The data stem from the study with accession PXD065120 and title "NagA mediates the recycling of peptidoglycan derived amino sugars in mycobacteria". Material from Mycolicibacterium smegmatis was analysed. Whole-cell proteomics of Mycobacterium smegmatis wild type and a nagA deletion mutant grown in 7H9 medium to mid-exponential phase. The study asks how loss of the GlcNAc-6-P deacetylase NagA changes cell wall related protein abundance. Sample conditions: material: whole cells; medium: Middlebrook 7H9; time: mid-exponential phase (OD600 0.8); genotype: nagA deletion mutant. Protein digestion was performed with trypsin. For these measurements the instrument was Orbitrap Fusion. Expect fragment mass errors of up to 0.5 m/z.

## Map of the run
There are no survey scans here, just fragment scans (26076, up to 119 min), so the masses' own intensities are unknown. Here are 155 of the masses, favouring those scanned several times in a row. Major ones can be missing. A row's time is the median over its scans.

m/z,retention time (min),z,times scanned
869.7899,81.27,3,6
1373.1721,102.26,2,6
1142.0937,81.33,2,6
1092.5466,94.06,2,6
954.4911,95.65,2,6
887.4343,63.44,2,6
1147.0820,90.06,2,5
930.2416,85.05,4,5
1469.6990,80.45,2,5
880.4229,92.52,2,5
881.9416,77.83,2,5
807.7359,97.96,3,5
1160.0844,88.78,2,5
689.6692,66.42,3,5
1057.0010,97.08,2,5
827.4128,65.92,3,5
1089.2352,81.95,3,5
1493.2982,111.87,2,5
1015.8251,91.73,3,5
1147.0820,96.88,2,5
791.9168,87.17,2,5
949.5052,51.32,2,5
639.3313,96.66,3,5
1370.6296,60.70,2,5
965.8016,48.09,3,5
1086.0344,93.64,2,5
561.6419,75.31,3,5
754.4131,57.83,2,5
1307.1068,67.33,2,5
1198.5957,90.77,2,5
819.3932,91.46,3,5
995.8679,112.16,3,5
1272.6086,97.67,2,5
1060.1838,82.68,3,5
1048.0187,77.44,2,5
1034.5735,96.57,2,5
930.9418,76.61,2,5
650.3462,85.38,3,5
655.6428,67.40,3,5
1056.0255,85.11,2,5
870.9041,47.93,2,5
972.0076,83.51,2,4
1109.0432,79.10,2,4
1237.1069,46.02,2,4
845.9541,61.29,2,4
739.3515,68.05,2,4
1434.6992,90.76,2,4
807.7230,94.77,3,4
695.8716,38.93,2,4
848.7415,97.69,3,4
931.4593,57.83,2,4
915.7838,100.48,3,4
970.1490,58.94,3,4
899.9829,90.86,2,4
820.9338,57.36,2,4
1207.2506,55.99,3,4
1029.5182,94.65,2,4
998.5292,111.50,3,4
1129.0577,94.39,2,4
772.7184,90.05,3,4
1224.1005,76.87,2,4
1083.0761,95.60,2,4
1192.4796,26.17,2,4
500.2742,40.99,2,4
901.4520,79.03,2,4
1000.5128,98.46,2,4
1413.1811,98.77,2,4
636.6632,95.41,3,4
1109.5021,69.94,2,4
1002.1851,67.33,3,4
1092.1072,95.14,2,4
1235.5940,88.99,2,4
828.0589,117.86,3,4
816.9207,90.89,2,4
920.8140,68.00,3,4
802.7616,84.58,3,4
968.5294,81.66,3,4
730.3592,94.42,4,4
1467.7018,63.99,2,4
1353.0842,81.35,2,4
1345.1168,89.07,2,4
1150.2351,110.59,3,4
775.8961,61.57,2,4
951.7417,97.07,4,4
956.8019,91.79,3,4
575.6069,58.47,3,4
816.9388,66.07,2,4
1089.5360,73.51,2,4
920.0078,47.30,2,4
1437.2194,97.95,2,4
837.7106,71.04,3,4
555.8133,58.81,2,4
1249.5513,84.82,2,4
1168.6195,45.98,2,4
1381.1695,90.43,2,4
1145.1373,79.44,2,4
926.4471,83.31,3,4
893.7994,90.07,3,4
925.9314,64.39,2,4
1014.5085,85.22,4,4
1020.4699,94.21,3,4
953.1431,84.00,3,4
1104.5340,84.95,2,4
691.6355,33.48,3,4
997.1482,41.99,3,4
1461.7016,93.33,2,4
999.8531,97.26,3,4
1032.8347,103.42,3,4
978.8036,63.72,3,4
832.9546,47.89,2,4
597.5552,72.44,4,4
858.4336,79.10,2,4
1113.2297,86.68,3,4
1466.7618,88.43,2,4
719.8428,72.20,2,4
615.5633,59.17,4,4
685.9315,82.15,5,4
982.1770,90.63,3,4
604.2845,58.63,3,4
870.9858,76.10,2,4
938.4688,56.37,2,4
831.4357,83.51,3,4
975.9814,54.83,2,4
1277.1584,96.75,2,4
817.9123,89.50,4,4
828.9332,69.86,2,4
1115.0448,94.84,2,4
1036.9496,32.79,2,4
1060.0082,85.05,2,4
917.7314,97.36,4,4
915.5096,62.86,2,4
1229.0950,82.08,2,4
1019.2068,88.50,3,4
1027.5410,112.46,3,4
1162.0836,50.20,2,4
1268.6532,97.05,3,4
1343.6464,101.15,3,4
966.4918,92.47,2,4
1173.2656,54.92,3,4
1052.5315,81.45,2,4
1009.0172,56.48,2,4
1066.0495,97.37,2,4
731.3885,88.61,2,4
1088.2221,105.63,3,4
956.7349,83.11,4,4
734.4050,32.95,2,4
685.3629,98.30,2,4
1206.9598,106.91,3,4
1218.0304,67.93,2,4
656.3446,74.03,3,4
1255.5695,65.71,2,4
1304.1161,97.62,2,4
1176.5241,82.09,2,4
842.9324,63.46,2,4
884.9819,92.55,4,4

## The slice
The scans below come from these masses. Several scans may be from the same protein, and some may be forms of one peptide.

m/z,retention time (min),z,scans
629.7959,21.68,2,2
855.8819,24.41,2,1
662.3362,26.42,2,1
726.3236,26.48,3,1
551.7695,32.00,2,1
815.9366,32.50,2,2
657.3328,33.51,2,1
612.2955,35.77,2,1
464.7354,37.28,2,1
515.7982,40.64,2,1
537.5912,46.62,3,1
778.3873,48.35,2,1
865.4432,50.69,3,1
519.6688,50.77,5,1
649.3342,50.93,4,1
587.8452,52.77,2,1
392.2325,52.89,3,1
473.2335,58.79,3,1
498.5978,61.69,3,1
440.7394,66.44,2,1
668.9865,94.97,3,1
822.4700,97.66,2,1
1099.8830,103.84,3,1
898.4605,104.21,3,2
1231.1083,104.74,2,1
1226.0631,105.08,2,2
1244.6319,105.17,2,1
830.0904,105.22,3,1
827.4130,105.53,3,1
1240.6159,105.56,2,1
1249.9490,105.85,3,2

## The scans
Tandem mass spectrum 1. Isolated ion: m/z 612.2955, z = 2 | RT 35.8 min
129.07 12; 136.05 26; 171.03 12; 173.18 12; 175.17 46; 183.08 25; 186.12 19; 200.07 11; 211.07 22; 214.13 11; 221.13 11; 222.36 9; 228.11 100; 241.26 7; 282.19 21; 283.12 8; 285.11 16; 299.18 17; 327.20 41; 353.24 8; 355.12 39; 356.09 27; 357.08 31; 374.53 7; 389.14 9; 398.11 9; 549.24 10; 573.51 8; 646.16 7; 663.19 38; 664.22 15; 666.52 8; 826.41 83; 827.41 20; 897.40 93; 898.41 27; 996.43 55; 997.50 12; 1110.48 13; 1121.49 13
Rank 1: INVAYNC(cam)VDR, probability 0.99
Protein: Acetyl-coenzyme A synthetase (acsA, A0R5G1)
Matched peaks: 136.05 Imm-Y, 175.17 y1, 200.07 a2, 211.07 b2-NH3, 228.11 b2, 299.18 a3, 327.20 b3, 389.14 y3, 398.11 b4, 549.24 y4, 646.16 y5-NH3, 663.19 y5, 664.22 y5 isotope, 826.41 y6, 827.41 y6 isotope, 897.40 y7, 898.41 y7 isotope, 996.43 y8, 997.50 y8 isotope, 1110.48 y9

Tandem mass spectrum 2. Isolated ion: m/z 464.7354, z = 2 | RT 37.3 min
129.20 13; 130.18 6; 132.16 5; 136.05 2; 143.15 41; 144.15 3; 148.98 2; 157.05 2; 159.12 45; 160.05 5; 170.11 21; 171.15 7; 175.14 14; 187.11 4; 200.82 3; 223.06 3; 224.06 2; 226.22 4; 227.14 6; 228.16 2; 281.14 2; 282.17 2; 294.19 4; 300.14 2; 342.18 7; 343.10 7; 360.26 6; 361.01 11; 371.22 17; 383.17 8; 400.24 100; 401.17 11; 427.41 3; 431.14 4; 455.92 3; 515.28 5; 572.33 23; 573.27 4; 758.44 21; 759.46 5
Rank 1: GIWGDPQR, probability 0.99
Protein: Acetyl-coenzyme A synthetase (acsA, A0R5G1)
Matched peaks: 143.15 a2, 157.05 y1-H2O, 159.12 Imm-W, 171.15 b2, 175.14 y1, 383.17 y3-NH3, 400.24 y3, 401.17 y3 isotope, 455.92 precursor-H2O²⁺, 515.28 y4, 572.33 y5, 573.27 y5 isotope, 758.44 y6, 759.46 y6 isotope

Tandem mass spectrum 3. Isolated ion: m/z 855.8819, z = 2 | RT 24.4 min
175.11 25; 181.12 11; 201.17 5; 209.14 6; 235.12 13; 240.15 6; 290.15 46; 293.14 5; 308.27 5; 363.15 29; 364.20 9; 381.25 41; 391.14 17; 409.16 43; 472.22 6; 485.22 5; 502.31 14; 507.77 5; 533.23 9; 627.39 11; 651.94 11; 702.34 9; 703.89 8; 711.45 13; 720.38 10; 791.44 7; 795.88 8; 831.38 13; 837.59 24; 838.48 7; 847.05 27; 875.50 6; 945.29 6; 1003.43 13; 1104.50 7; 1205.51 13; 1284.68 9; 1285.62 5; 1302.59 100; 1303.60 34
Rank 1: EAAHPTTGDESLPDDR, probability 0.99
Protein: Luciferase-like domain-containing protein (MSMEG_5520, A0R3L9)
Matched peaks: 175.11 y1, 201.17 b2, 290.15 y2, 381.25 a4, 391.14 b4-H2O, 409.16 b4, 485.22 y4-NH3, 502.31 y4, 651.94 y12²⁺, 702.34 y6, 711.45 b14²⁺ or y13-H2O²⁺, 720.38 y13²⁺, 791.44 y15²⁺, 831.38 y7, 847.05 precursor-H2O²⁺, 1003.43 y9, 1104.50 y10, 1205.51 y11, 1302.59 y12, 1303.60 y12 isotope

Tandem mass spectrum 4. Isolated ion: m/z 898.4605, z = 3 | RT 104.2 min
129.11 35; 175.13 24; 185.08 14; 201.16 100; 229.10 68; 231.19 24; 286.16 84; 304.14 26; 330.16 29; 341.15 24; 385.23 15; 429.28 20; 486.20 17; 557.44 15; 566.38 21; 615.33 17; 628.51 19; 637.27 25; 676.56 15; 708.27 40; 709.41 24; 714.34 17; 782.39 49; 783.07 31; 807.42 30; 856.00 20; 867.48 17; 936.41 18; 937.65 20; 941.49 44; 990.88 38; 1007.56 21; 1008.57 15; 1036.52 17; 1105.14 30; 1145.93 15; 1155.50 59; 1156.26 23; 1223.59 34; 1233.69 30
Rank 1: DLGVTEVVFGLPDKSEAEVAAYVER, probability 0.99
Protein: Luciferase-like domain-containing protein (MSMEG_5520, A0R3L9)
Matched peaks: 175.13 y1, 201.16 a2, 229.10 b2, 286.16 b3, 304.14 y2, 385.23 b4, 486.20 b5, 566.38 y4, 615.33 b6, 637.27 y5, 676.56 y12²⁺, 708.27 y6, 709.41 y6 isotope, 714.34 b7, 782.39 y14²⁺, 807.42 y7, 867.48 y16²⁺, 936.41 y8, 990.88 y18²⁺, 1007.56 y9, 1008.57 y9 isotope, 1145.93 b22²⁺ or y21-H2O²⁺, 1155.50 y21²⁺, 1223.59 y11

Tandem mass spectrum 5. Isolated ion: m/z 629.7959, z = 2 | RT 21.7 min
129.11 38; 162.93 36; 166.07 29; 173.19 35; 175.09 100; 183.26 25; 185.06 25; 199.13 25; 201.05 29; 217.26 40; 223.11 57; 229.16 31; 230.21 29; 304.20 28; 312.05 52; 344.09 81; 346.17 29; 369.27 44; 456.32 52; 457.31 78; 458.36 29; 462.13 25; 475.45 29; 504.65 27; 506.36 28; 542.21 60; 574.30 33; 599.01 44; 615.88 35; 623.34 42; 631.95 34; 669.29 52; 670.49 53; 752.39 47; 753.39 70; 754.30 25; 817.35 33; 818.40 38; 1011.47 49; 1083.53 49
Rank 1: IDDVM(ox)NVSGHR, probability 0.99
Protein: Acetyl-coenzyme A synthetase (acsA, A0R5G1)
Matched peaks: 175.09 y1, 201.05 a2, 229.16 b2, 312.05 y2, 344.09 b3, 369.27 y3, 456.32 y4, 669.29 y6

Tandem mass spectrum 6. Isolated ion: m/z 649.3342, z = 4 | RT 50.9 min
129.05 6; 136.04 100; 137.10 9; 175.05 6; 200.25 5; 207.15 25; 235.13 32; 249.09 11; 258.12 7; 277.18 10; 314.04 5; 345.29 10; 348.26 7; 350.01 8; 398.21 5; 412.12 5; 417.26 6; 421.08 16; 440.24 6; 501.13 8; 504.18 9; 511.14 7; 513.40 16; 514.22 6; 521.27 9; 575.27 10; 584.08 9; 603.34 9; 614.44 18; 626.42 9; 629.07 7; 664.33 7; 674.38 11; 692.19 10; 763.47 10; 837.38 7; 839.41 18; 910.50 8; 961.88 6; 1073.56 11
Rank 1: LADDHGFTTFYVPEHTHIPIKR, probability 0.90
Protein: Luciferase-like domain-containing protein (MSMEG_5520, A0R3L9)
Matched peaks: 136.04 Imm-Y, 175.05 y1, 314.04 y5²⁺, 513.40 y4, 514.22 y4 isotope, 614.44 y10²⁺, 626.42 y5, 664.33 y11²⁺, 763.47 y6, 839.41 b8-H2O

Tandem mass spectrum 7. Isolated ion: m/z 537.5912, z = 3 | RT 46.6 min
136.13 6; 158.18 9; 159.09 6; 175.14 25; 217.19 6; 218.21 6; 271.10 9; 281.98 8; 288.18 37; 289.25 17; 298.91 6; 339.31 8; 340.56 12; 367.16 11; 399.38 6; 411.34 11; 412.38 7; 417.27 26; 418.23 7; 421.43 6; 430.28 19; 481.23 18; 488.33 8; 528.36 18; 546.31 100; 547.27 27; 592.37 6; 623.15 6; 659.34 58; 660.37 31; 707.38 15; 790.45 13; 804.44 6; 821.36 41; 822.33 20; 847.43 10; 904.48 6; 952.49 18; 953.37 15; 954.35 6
Rank 1: ASAHGGPENMIEELR, probability 0.99
Protein: Acetyl-coenzyme A synthetase (acsA, A0R5G1)
Matched peaks: 158.18 y1-NH3, 175.14 y1, 271.10 y2-NH3, 288.18 y2, 367.16 b4, 399.38 y3-H2O, 411.34 b9²⁺, 417.27 y3, 418.23 y3 isotope, 481.23 b6, 528.36 y4-H2O, 546.31 y4, 547.27 y4 isotope, 623.15 y11²⁺, 659.34 y5, 660.37 y5 isotope, 707.38 b8, 790.45 y6, 804.44 b9-NH3, 821.36 b9, 822.33 b9 isotope, 904.48 y7, 952.49 b10

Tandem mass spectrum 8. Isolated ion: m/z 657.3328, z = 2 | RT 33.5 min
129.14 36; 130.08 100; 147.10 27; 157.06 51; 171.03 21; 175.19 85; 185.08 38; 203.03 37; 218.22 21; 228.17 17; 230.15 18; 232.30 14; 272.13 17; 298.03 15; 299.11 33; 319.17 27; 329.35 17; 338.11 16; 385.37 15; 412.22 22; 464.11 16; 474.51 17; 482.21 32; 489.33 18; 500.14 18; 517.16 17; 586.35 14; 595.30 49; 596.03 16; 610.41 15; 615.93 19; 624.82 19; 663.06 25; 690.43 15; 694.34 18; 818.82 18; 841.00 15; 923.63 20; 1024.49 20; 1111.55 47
Rank 1: TTSTDNVLYTAK, probability 0.99
Protein: Uncharacterized protein (MSMEG_0447, A0QPM2)
Matched peaks: 129.14 y1-H2O, 130.08 y1-NH3, 147.10 y1, 175.19 a2, 185.08 b2-H2O, 203.03 b2, 218.22 y2, 272.13 b3-H2O, 319.17 y3, 482.21 y4, 595.30 y5, 694.34 y6, 1024.49 y9, 1111.55 y10

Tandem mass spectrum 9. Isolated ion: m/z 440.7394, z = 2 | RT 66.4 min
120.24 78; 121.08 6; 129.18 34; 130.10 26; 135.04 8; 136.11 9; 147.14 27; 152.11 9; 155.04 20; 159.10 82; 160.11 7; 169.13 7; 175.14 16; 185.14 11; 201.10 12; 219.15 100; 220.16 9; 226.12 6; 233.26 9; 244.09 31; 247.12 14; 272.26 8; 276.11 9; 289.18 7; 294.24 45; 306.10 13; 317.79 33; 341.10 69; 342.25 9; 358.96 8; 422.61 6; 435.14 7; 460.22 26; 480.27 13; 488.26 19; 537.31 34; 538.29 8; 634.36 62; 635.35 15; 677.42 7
Rank 1: FVPGWFK, probability 0.99
Protein: Rmt4 (rmt4, Q2YHI1)
Matched peaks: 129.18 y1-H2O, 147.14 y1, 159.10 Imm-W, 219.15 a2, 247.12 b2, 276.11 y2-H2O, 294.24 y2, 317.79 y5²⁺, 480.27 y3, 537.31 y4, 538.29 y4 isotope, 634.36 y5, 635.35 y5 isotope

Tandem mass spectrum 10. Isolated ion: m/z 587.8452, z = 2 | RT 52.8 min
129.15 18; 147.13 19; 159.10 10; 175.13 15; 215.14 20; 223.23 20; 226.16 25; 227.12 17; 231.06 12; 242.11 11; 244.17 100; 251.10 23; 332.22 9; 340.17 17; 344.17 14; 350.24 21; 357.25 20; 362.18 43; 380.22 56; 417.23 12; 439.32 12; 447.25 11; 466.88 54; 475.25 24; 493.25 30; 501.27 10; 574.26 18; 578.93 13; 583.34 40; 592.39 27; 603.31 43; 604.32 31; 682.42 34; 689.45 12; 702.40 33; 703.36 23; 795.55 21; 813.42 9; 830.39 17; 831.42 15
Rank 1: EIHIVPELPK, probability 0.99
Protein: Acetyl-coenzyme A synthetase (acsA, A0R5G1)
Matched peaks: 129.15 y1-H2O, 147.13 y1, 215.14 a2, 226.16 y2-H2O, 244.17 y2, 357.25 y3, 362.18 b3-H2O, 380.22 b3, 466.88 y8²⁺, 475.25 b4-H2O, 493.25 b4, 574.26 b5-H2O, 578.93 precursor-H2O²⁺, 583.34 y5, 592.39 b5, 682.42 y6, 689.45 b6, 795.55 y7

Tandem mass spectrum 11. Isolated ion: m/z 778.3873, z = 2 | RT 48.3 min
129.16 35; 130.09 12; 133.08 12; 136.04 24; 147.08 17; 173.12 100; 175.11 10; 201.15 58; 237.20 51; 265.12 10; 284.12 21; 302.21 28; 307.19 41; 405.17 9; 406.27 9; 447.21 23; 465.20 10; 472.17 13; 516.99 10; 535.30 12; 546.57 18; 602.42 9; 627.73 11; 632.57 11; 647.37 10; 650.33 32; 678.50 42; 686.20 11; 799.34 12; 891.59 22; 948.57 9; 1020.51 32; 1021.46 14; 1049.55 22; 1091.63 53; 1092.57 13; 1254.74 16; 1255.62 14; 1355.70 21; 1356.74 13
Rank 1: SITYAELKDEVC(cam)K, probability 0.99
Protein: Acetyl-coenzyme A synthetase (acsA, A0R5G1)
Matched peaks: 129.16 y1-H2O, 136.04 Imm-Y, 147.08 y1, 173.12 a2, 201.15 b2, 284.12 b3-H2O, 302.21 b3, 307.19 y2, 406.27 y3, 447.21 b4-H2O, 465.20 b4, 535.30 y4, 546.57 y9²⁺, 647.37 b6-H2O, 650.33 y5, 678.50 y11²⁺, 891.59 y7, 1020.51 y8, 1021.46 y8 isotope, 1091.63 y9, 1092.57 y9 isotope, 1254.74 y10, 1255.62 y10 isotope, 1355.70 y11, 1356.74 y11 isotope

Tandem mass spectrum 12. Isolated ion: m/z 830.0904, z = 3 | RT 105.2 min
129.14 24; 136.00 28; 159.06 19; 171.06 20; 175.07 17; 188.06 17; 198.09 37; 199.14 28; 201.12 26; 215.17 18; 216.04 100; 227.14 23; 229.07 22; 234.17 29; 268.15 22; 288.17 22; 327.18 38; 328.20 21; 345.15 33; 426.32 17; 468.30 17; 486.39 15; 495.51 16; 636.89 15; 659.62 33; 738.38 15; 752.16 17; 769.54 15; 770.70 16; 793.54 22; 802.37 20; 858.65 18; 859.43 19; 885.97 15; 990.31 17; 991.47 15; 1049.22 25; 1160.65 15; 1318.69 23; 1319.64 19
Rank 1: NTEVQSIITALGTGIHDEFDISK, probability 0.99
Protein: DNA gyrase subunit B (gyrB, A0QNE0)
Matched peaks: 129.14 y1-H2O, 188.06 a2, 198.09 b2-H2O, 216.04 b2, 234.17 y2, 327.18 b3-H2O, 345.15 b3, 426.32 b4-H2O, 659.62 y12²⁺, 738.38 y6, 752.16 y14²⁺, 793.54 y15-H2O²⁺, 802.37 y15²⁺, 859.43 y16²⁺, 1160.65 y10, 1318.69 y12, 1319.64 y12 isotope

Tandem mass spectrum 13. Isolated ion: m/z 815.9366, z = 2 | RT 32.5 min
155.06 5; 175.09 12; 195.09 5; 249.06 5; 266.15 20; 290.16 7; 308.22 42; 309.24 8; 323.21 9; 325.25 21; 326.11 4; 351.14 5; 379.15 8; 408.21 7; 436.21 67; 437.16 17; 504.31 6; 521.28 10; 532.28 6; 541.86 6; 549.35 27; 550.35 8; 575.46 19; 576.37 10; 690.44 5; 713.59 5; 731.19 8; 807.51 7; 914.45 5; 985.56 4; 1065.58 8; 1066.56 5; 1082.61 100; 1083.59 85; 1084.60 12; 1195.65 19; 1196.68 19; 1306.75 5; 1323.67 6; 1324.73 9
Rank 1: LGHQIPASHDLSSLR, probability 0.99
Protein: Acetyl-coenzyme A synthetase (acsA, A0R5G1)
Matched peaks: 175.09 y1, 290.16 b3-H2O, 308.22 b3, 408.21 a4, 436.21 b4, 437.16 b4 isotope, 521.28 a5, 532.28 b5-NH3, 541.86 y10²⁺, 549.35 b5, 550.35 b5 isotope, 575.46 y5, 576.37 y5 isotope, 690.44 y6, 731.19 y13²⁺, 914.45 y8, 985.56 y9, 1065.58 y10-NH3, 1066.56 y10-NH3 isotope, 1082.61 y10, 1083.59 y10 isotope, 1195.65 y11, 1306.75 y12-NH3, 1323.67 y12

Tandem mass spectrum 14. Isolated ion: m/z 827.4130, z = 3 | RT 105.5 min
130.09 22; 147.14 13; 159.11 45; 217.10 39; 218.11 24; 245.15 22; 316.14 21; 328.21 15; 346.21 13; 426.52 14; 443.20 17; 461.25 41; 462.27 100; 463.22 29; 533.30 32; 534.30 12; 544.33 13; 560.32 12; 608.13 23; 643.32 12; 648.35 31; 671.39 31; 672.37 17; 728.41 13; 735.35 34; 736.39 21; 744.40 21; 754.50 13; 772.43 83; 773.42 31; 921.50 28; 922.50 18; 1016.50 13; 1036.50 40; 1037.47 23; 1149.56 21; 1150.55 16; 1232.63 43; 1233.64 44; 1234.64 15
Rank 1: RLSWQTPFTDVLDWSDAPFAK, probability 0.99
Protein: Acetyl-coenzyme A synthetase (acsA, A0R5G1)
Matched peaks: 130.09 y1-NH3, 147.14 y1, 159.11 Imm-W, 218.11 y2, 461.25 y8²⁺, 462.27 y4, 463.22 y4 isotope, 533.30 y5, 534.30 y5 isotope, 648.35 y6, 671.39 b5, 672.37 b5 isotope, 735.35 y7, 736.39 y7 isotope, 744.40 a6, 754.50 b6-H2O, 772.43 b6, 773.42 b6 isotope, 921.50 y8, 922.50 y8 isotope, 1016.50 b8, 1036.50 y9, 1037.47 y9 isotope, 1149.56 y10, 1150.55 y10 isotope, 1232.63 b10

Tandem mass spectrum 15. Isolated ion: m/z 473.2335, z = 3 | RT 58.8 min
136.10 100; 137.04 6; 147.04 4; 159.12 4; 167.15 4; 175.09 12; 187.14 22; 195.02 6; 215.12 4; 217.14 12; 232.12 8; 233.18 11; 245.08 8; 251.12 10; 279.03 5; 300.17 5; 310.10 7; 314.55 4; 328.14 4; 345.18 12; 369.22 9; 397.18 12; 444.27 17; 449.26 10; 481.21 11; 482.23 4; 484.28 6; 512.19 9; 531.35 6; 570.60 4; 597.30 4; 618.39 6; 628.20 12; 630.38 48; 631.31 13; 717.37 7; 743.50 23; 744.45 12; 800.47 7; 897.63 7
Rank 1: YDSDGHIWVLGR, probability 0.99
Protein: Acetyl-coenzyme A synthetase (acsA, A0R5G1)
Matched peaks: 136.10 Imm-Y, 159.12 Imm-W, 175.09 y1, 215.12 y2-NH3, 232.12 y2, 251.12 a2, 279.03 b2, 328.14 y3-NH3, 345.18 y3, 444.27 y4, 481.21 b4, 482.23 b4 isotope, 628.20 y11²⁺, 630.38 y5, 631.31 y5 isotope, 743.50 y6, 744.45 y6 isotope

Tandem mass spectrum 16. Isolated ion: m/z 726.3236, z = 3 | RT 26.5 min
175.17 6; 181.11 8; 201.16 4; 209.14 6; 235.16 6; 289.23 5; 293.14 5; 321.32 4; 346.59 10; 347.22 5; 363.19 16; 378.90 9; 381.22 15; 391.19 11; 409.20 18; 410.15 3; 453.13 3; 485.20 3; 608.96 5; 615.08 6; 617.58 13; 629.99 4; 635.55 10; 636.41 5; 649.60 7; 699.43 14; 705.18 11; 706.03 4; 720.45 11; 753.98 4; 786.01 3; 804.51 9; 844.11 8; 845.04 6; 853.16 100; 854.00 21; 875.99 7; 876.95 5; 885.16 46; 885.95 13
Compared with scan 3, this peptide measures about 466.20 Da heavier. The peaks in common include scan 3's b2, b4 and y1. Moved by the same mass, divided by the ion's charge: scan 3's y12²⁺ to 885.16 (y15²⁺ here).
Rank 1: EAAHPTTGDESLPDDRYM(ox)R, probability 0.90
Protein: Luciferase-like domain-containing protein (MSMEG_5520, A0R3L9)
Matched peaks: 175.17 y1, 201.16 b2, 321.32 y4²⁺, 378.90 y5²⁺, 381.22 a4, 391.19 b4-H2O, 409.20 b4, 410.15 b4 isotope, 485.20 y3, 649.60 y10²⁺, 720.45 precursor-H2O³⁺, 786.01 y13²⁺, 875.99 y15-H2O²⁺, 885.16 y15²⁺

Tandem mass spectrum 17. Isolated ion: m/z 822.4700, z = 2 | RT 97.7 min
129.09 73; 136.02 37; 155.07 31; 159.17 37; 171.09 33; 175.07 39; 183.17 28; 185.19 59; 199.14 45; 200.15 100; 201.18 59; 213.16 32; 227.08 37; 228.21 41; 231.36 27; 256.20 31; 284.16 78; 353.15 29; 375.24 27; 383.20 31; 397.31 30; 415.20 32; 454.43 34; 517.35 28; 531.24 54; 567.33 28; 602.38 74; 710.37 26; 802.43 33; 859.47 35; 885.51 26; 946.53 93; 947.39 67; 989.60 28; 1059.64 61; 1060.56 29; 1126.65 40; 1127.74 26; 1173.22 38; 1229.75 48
Rank 1: STLLGLISGTVAPTTGR, probability 0.99
Protein: Macrolide-transport ATP-binding protein abc transporter (MSMEG_3768, A0QYS4)
Matched peaks: 171.09 b2-H2O, 175.07 y1, 284.16 b3-H2O, 397.31 b4-H2O, 415.20 b4, 531.24 y5, 567.33 b6-H2O, 602.38 y6, 802.43 y8, 859.47 y9, 946.53 y10, 947.39 y10 isotope, 1059.64 y11, 1060.56 y11 isotope, 1229.75 y13

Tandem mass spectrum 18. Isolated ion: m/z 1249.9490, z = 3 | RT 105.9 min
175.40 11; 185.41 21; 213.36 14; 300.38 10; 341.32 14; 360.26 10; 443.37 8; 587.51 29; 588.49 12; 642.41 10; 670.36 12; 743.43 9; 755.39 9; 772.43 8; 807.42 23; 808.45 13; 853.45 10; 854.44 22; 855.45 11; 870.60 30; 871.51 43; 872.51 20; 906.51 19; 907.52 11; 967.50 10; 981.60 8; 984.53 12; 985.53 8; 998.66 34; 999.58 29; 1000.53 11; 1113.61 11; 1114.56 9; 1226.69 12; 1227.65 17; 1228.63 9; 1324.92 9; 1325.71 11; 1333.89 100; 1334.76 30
Rank 1: IVDDEGNQLVPGADEAEHVTGYLVLDQPWPAMLR, probability 0.90
Protein: Acetyl-coenzyme A synthetase (acsA, A0R5G1)
Matched peaks: 175.40 y1, 185.41 a2, 213.36 b2, 300.38 a3, 443.37 b4, 587.51 y5, 588.49 y5 isotope, 743.43 b7, 853.45 b8-H2O or y7-NH3, 854.44 b8-NH3, 855.45 b8-NH3 isotope, 870.60 y7, 871.51 b8, 872.51 b8 isotope, 967.50 b9-NH3, 981.60 y8-NH3, 984.53 b9, 985.53 b9 isotope, 998.66 y8, 1113.61 y9, 1114.56 y9 isotope, 1226.69 y10, 1325.71 y11

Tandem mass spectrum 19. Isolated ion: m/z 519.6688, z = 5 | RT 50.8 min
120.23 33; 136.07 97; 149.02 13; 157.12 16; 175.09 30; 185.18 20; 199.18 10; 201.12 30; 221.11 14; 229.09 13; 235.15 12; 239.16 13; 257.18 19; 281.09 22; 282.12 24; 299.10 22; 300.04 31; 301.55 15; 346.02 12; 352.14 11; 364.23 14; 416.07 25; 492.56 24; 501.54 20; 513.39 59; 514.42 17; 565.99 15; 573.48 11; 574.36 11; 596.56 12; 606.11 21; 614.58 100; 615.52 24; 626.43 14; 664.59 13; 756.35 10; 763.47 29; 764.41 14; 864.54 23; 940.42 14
Same neutral mass as scan 6, in a different charge state and at about the same time. The peaks in common include scan 6's y1, y4, y5, y6 and y10²⁺.
Rank 1: LADDHGFTTFYVPEHTHIPIKR, probability 0.99
Protein: Luciferase-like domain-containing protein (MSMEG_5520, A0R3L9)
Matched peaks: 120.23 Imm-F, 136.07 Imm-Y, 157.12 a2 or y1-H2O, 175.09 y1, 185.18 b2, 257.18 y4²⁺, 282.12 b3-H2O, 300.04 b3, 501.54 y8²⁺, 513.39 y4, 514.42 y4 isotope, 565.99 y9²⁺, 614.58 y10²⁺, 626.43 y5, 756.35 b7, 763.47 y6, 764.41 y6 isotope, 864.54 y7, 940.42 b9-H2O

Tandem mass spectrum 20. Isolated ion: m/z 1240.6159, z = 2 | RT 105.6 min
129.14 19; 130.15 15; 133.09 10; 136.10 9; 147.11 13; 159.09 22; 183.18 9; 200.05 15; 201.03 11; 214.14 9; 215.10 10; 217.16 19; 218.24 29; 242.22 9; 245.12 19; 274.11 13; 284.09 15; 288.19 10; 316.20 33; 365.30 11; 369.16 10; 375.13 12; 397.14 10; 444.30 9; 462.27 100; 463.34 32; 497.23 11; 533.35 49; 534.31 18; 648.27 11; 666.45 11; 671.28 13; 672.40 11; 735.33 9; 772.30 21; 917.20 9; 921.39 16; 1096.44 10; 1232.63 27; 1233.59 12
Same neutral mass as scan 14, in a different charge state and at about the same time. Recurring here: that scan's b10, y1, y2, y4, y5, y6, y7 and y8.
Rank 1: RLSWQTPFTDVLDWSDAPFAK, probability 0.99
Protein: Acetyl-coenzyme A synthetase (acsA, A0R5G1)
Matched peaks: 129.14 a1 or y1-H2O, 147.11 y1, 159.09 Imm-W, 200.05 y2-H2O, 218.24 y2, 242.22 a2, 365.30 y3, 444.30 y4-H2O, 462.27 y4, 463.34 y4 isotope, 533.35 y5, 534.31 y5 isotope, 648.27 y6, 666.45 b11²⁺, 671.28 b5, 735.33 y7, 772.30 b6, 917.20 b15²⁺, 921.39 y8, 1232.63 b10, 1233.59 b10 isotope

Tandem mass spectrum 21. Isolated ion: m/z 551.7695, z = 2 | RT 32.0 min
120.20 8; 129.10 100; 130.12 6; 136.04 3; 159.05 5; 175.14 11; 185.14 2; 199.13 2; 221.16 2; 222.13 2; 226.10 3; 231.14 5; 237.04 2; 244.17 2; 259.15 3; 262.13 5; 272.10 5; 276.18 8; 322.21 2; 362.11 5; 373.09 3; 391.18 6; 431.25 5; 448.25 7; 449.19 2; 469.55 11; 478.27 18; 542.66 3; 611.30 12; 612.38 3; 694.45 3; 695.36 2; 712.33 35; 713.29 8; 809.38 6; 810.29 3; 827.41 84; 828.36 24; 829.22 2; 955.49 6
Rank 1: FKDTYWSR, probability 0.99
Protein: Acetyl-coenzyme A synthetase (acsA, A0R5G1)
Matched peaks: 136.04 Imm-Y, 159.05 Imm-W, 175.14 y1, 244.17 y2-H2O, 259.15 b2-NH3, 262.13 y2, 276.18 b2, 391.18 b3, 431.25 y3-NH3, 448.25 y3, 449.19 y3 isotope, 478.27 y7²⁺, 611.30 y4, 612.38 y4 isotope, 694.45 y5-H2O, 712.33 y5, 713.29 y5 isotope, 809.38 y6-H2O, 827.41 y6, 828.36 y6 isotope, 955.49 y7

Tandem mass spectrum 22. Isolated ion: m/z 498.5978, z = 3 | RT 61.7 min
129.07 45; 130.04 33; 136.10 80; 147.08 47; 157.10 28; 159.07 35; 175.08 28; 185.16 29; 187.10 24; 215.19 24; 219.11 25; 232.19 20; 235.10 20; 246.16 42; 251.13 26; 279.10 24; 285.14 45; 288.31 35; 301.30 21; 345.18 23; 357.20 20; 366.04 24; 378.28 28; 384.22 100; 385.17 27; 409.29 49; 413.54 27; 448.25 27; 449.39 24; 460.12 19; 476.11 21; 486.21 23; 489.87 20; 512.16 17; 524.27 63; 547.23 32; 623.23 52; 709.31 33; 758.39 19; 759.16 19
Rank 1: VFHYPGGLVDYVK, probability 0.99
Protein: DNA gyrase subunit B (gyrB, A0QNE0)
Matched peaks: 129.07 y1-H2O, 136.10 Imm-Y, 147.08 y1, 219.11 a2, 246.16 y2, 384.22 b3, 385.17 b3 isotope, 409.29 y3, 486.21 b9²⁺, 524.27 y4, 547.23 b4, 623.23 y5, 758.39 b7

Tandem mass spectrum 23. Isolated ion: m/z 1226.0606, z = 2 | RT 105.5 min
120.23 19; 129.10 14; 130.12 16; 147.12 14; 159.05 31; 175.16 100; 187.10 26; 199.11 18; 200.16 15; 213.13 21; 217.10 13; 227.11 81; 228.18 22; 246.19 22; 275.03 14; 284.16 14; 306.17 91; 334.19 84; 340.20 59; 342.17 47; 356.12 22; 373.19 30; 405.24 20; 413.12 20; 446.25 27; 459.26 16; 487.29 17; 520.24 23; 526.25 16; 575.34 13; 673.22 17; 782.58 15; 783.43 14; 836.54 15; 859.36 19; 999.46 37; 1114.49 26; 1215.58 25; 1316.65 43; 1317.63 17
Rank 1: FWADPEIFETTDYNFETVAR, probability 0.99
Protein: DNA gyrase subunit B (gyrB, A0QNE0)
Matched peaks: 159.05 Imm-W, 175.16 y1, 246.19 y2, 306.17 a2, 334.19 b2, 405.24 b3, 446.25 y4, 520.24 b4, 575.34 y5, 836.54 y7, 859.36 b7, 999.46 y8, 1114.49 y9, 1215.58 y10, 1316.65 y11, 1317.63 y11 isotope

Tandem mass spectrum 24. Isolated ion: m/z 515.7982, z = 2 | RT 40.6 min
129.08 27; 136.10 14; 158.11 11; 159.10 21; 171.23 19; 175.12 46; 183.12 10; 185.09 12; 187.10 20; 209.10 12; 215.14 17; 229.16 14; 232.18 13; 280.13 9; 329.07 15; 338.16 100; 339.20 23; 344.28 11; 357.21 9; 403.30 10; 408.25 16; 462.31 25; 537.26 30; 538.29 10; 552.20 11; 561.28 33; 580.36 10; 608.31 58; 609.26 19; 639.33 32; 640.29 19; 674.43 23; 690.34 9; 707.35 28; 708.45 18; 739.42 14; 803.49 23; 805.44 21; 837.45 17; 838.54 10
Rank 1: AGVEIVVSTR, probability 0.99
Protein: asparaginase (ansA, I7FDG6)
Matched peaks: 129.08 b2, 158.11 y1-NH3, 175.12 y1, 338.16 y6²⁺, 357.21 b4, 462.31 y4, 561.28 y5, 674.43 y6, 803.49 y7

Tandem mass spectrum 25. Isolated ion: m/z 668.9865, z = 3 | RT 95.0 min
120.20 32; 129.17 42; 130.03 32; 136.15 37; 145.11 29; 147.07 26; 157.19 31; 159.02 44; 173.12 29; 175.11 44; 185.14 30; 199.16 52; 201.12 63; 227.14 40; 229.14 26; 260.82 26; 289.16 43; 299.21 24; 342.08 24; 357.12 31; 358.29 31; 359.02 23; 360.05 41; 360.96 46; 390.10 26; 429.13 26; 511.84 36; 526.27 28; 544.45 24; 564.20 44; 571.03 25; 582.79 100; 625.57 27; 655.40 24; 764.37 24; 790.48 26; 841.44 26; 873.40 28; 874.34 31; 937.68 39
Rank 1: WFLDEVATTTWEVHDR, probability 0.90
Protein: Macrolide-transport ATP-binding protein abc transporter (MSMEG_3768, A0QYS4)
Matched peaks: 120.20 Imm-F, 157.19 y1-H2O, 159.02 Imm-W, 175.11 y1, 429.13 b3-H2O, 526.27 y4, 582.79 b10²⁺, 655.40 y5, 841.44 y6

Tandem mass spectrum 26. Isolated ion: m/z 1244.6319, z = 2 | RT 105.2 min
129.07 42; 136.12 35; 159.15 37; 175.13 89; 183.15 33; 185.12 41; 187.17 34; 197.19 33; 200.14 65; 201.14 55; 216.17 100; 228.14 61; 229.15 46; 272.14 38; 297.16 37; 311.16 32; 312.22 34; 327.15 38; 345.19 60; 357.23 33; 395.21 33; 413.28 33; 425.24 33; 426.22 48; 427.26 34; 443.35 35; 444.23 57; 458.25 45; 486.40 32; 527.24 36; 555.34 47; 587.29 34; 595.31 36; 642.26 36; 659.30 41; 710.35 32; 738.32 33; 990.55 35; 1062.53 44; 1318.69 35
The same neutral mass as scan 12, at another charge and at about the same time. Shared peaks include scan 12's b2, b3, y6 and y12.
Rank 1: NTEVQSIITALGTGIHDEFDISK, probability 0.90
Protein: DNA gyrase subunit B (gyrB, A0QNE0)
Matched peaks: 129.07 y1-H2O, 216.17 b2, 327.15 b3-H2O, 345.19 b3, 426.22 b4-H2O, 444.23 b4, 555.34 b5-NH3, 659.30 b6, 738.32 y6, 990.55 y8, 1318.69 y12

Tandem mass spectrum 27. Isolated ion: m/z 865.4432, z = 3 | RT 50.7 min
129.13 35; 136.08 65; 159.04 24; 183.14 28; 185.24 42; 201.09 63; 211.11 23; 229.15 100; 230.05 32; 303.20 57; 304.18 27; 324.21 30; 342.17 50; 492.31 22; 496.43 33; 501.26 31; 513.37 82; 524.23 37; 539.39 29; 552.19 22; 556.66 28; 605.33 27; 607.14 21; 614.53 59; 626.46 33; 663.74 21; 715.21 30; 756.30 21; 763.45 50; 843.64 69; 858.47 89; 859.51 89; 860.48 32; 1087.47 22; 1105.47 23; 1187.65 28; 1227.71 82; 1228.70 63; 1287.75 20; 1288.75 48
Same neutral mass as scan 6, in a different charge state and at about the same time. Recurring here: that scan's y4, y5, y6 and y10²⁺.
Rank 1: LADDHGFTTFYVPEHTHIPIKR, probability 0.99
Protein: Luciferase-like domain-containing protein (MSMEG_5520, A0R3L9)
Matched peaks: 136.08 Imm-Y, 185.24 b2, 303.20 y2, 501.26 y8²⁺, 513.37 y4, 552.19 b5, 605.33 b16-H2O³⁺ or y10-H2O²⁺, 614.53 y10²⁺, 626.46 y5, 663.74 y11²⁺, 756.30 b7, 763.45 y6, 859.51 precursor-H2O³⁺, 1087.47 b10-H2O, 1105.47 b10, 1227.71 y10, 1228.70 y10 isotope

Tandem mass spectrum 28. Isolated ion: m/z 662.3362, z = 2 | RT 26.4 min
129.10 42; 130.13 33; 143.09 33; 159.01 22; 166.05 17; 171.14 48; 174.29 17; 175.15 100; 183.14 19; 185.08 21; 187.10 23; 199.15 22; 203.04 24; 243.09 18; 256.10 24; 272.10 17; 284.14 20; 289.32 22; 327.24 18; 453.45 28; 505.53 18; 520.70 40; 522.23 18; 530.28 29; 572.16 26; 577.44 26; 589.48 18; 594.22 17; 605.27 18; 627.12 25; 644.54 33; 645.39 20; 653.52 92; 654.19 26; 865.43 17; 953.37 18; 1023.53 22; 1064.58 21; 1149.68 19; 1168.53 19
Rank 1: AVLSAYGDESRR, probability 0.99
Protein: Rmt4 (rmt4, Q2YHI1)
Matched peaks: 143.09 a2, 171.14 b2, 175.15 y1, 256.10 a3, 284.14 b3, 520.70 y9²⁺, 530.28 y4-NH3, 577.44 y10²⁺ or a6, 605.27 b6, 627.12 y11²⁺, 653.52 precursor-H2O²⁺, 654.19 precursor-NH3²⁺, 865.43 y7-NH3, 953.37 y8, 1023.53 y9-NH3, 1149.68 b11

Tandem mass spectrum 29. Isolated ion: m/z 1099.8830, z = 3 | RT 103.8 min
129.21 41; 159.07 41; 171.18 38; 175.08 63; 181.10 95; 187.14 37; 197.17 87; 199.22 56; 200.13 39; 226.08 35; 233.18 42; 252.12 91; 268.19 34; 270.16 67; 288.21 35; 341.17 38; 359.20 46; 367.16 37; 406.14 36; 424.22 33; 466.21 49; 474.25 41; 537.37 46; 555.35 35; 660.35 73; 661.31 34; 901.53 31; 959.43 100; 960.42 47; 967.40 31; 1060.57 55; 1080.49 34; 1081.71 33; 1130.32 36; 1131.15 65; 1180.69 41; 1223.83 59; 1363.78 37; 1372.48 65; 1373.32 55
Rank 1: LTAPTAPTVSVVDLMTTDSSHLTPSDWDAIR, probability 0.90
Protein: asparaginase (ansA, I7FDG6)
Matched peaks: 159.07 Imm-W, 175.08 y1, 187.14 a2, 268.19 b3-H2O, 270.16 y2-H2O, 288.21 y2, 341.17 y3-H2O, 359.20 y3, 466.21 b5-H2O, 474.25 y4, 555.35 b6, 660.35 y5, 661.31 y5 isotope, 901.53 y16²⁺, 959.43 y8, 960.42 y8 isotope, 967.40 y17²⁺, 1060.57 y9, 1130.32 y20²⁺, 1223.83 y22²⁺, 1372.48 y25²⁺

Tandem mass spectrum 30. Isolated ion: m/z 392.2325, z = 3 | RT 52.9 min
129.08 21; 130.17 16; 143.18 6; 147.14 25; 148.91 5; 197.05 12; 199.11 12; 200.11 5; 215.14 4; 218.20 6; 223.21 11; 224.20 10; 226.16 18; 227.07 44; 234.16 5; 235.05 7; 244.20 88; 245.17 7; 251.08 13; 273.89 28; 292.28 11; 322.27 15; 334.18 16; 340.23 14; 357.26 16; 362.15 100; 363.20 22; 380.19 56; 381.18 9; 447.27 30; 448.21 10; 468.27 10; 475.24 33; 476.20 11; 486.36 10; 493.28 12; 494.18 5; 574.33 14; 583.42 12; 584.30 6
The same neutral mass as scan 10, in a different charge state and at about the same time. The peaks in common include scan 10's b3, b4, y1, y2, y3 and y5.
Rank 1: EIHIVPELPK, probability 0.99
Protein: Acetyl-coenzyme A synthetase (acsA, A0R5G1)
Matched peaks: 129.08 y1-H2O, 147.14 y1, 215.14 a2, 226.16 y2-H2O or b2-NH3, 244.20 y2, 292.28 y5²⁺, 340.23 y3-NH3, 357.26 y3, 362.15 b3-H2O, 363.20 b3-H2O isotope, 380.19 b3, 381.18 b3 isotope, 468.27 y4-H2O, 475.24 b4-H2O, 476.20 b4-H2O isotope, 486.36 y4, 493.28 b4, 574.33 b5-H2O, 583.42 y5

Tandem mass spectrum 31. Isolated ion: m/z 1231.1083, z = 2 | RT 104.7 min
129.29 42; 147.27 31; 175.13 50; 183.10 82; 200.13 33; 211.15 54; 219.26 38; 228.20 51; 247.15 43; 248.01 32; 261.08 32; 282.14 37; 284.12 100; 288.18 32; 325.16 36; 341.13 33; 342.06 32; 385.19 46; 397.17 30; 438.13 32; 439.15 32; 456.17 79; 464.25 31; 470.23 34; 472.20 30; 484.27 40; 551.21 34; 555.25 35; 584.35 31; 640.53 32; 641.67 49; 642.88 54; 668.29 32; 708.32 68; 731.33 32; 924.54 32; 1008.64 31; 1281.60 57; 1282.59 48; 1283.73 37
Rank 1: LPADTAVDAEVDLLNTDGEFSLR, probability 0.90
Protein: Uncharacterized protein (MSMEG_0447, A0QPM2)
Matched peaks: 175.13 y1, 183.10 a2, 211.15 b2, 282.14 b3, 288.18 y2, 397.17 b4, 551.21 b6-H2O, 668.29 b7, 708.32 y6, 924.54 y8

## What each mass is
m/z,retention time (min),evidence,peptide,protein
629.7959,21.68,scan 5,IDDVM(ox)NVSGHR,acsA
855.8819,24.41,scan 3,EAAHPTTGDESLPDDR,Luciferase-like domain-containing protein (A0R3L9)
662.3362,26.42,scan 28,AVLSAYGDESRR,rmt4
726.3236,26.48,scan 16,EAAHPTTGDESLPDDRYM(ox)R,Luciferase-like domain-containing protein (A0R3L9)
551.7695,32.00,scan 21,FKDTYWSR,acsA
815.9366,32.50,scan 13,LGHQIPASHDLSSLR,acsA
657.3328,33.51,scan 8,TTSTDNVLYTAK,Uncharacterized protein (A0QPM2)
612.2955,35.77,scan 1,INVAYNC(cam)VDR,acsA
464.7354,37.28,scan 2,GIWGDPQR,acsA
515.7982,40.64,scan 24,AGVEIVVSTR,ansA
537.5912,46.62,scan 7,ASAHGGPENMIEELR,acsA
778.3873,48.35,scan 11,SITYAELKDEVC(cam)K,acsA
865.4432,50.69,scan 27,LADDHGFTTFYVPEHTHIPIKR,Luciferase-like domain-containing protein (A0R3L9)
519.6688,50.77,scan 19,LADDHGFTTFYVPEHTHIPIKR,Luciferase-like domain-containing protein (A0R3L9)
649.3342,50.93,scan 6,LADDHGFTTFYVPEHTHIPIKR,Luciferase-like domain-containing protein (A0R3L9)
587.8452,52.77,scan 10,EIHIVPELPK,acsA
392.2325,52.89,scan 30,EIHIVPELPK,acsA
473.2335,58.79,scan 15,YDSDGHIWVLGR,acsA
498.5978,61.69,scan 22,VFHYPGGLVDYVK,gyrB
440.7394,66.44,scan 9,FVPGWFK,rmt4
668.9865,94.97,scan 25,WFLDEVATTTWEVHDR,Macrolide-transport ATP-binding protein abc transporter (A0QYS4)
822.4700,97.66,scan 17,STLLGLISGTVAPTTGR,Macrolide-transport ATP-binding protein abc transporter (A0QYS4)
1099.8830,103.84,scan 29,LTAPTAPTVSVVDLMTTDSSHLTPSDWDAIR,ansA
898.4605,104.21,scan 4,DLGVTEVVFGLPDKSEAEVAAYVER,Luciferase-like domain-containing protein (A0R3L9)
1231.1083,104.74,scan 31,LPADTAVDAEVDLLNTDGEFSLR,Uncharacterized protein (A0QPM2)
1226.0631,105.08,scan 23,FWADPEIFETTDYNFETVAR,gyrB
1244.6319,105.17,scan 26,NTEVQSIITALGTGIHDEFDISK,gyrB
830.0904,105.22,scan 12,NTEVQSIITALGTGIHDEFDISK,gyrB
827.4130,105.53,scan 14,RLSWQTPFTDVLDWSDAPFAK,acsA
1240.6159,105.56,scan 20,RLSWQTPFTDVLDWSDAPFAK,acsA
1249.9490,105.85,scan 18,IVDDEGNQLVPGADEAEHVTGYLVLDQPWPAMLR,acsA

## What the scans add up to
- Scans 1, 2, 5, 7, 10, 11, 13, 14, 15, 18, 20, 21 and 30: 11 peptides of Acetyl-coenzyme A synthetase (acsA, A0R5G1). These scans cover residues 336-356, 363-372, 396-408, 655-669, 736-785, 800-822, 863-877 and 892-901 of its 940 residues.
- Scans 3, 4, 6, 16, 19 and 27: 4 peptides of Luciferase-like domain-containing protein (MSMEG_5520, A0R3L9). These scans cover residues 22-62 and 249-273 of its 282 residues.
- Scans 8 and 31: 2 peptides of Uncharacterized protein (MSMEG_0447, A0QPM2). These scans cover residues 2-13 and 74-96 of its 139 residues.
- Scans 9 and 28: 2 peptides of Rmt4 (rmt4, Q2YHI1). These scans cover residues 111-122 and 178-184 of its 266 residues.
- Scans 12, 22, 23 and 26: 3 peptides of DNA gyrase subunit B (gyrB, A0QNE0). These scans cover residues 173-192, 250-262 and 499-521 of its 675 residues.
- Scans 17 and 25: 2 peptides of Macrolide-transport ATP-binding protein abc transporter (MSMEG_3768, A0QYS4). These scans cover residues 184-199 and 326-342 of its 590 residues.
- Scans 24 and 29: 2 peptides of asparaginase (ansA, I7FDG6). These scans cover residues 39-69 and 257-266 of its 320 residues.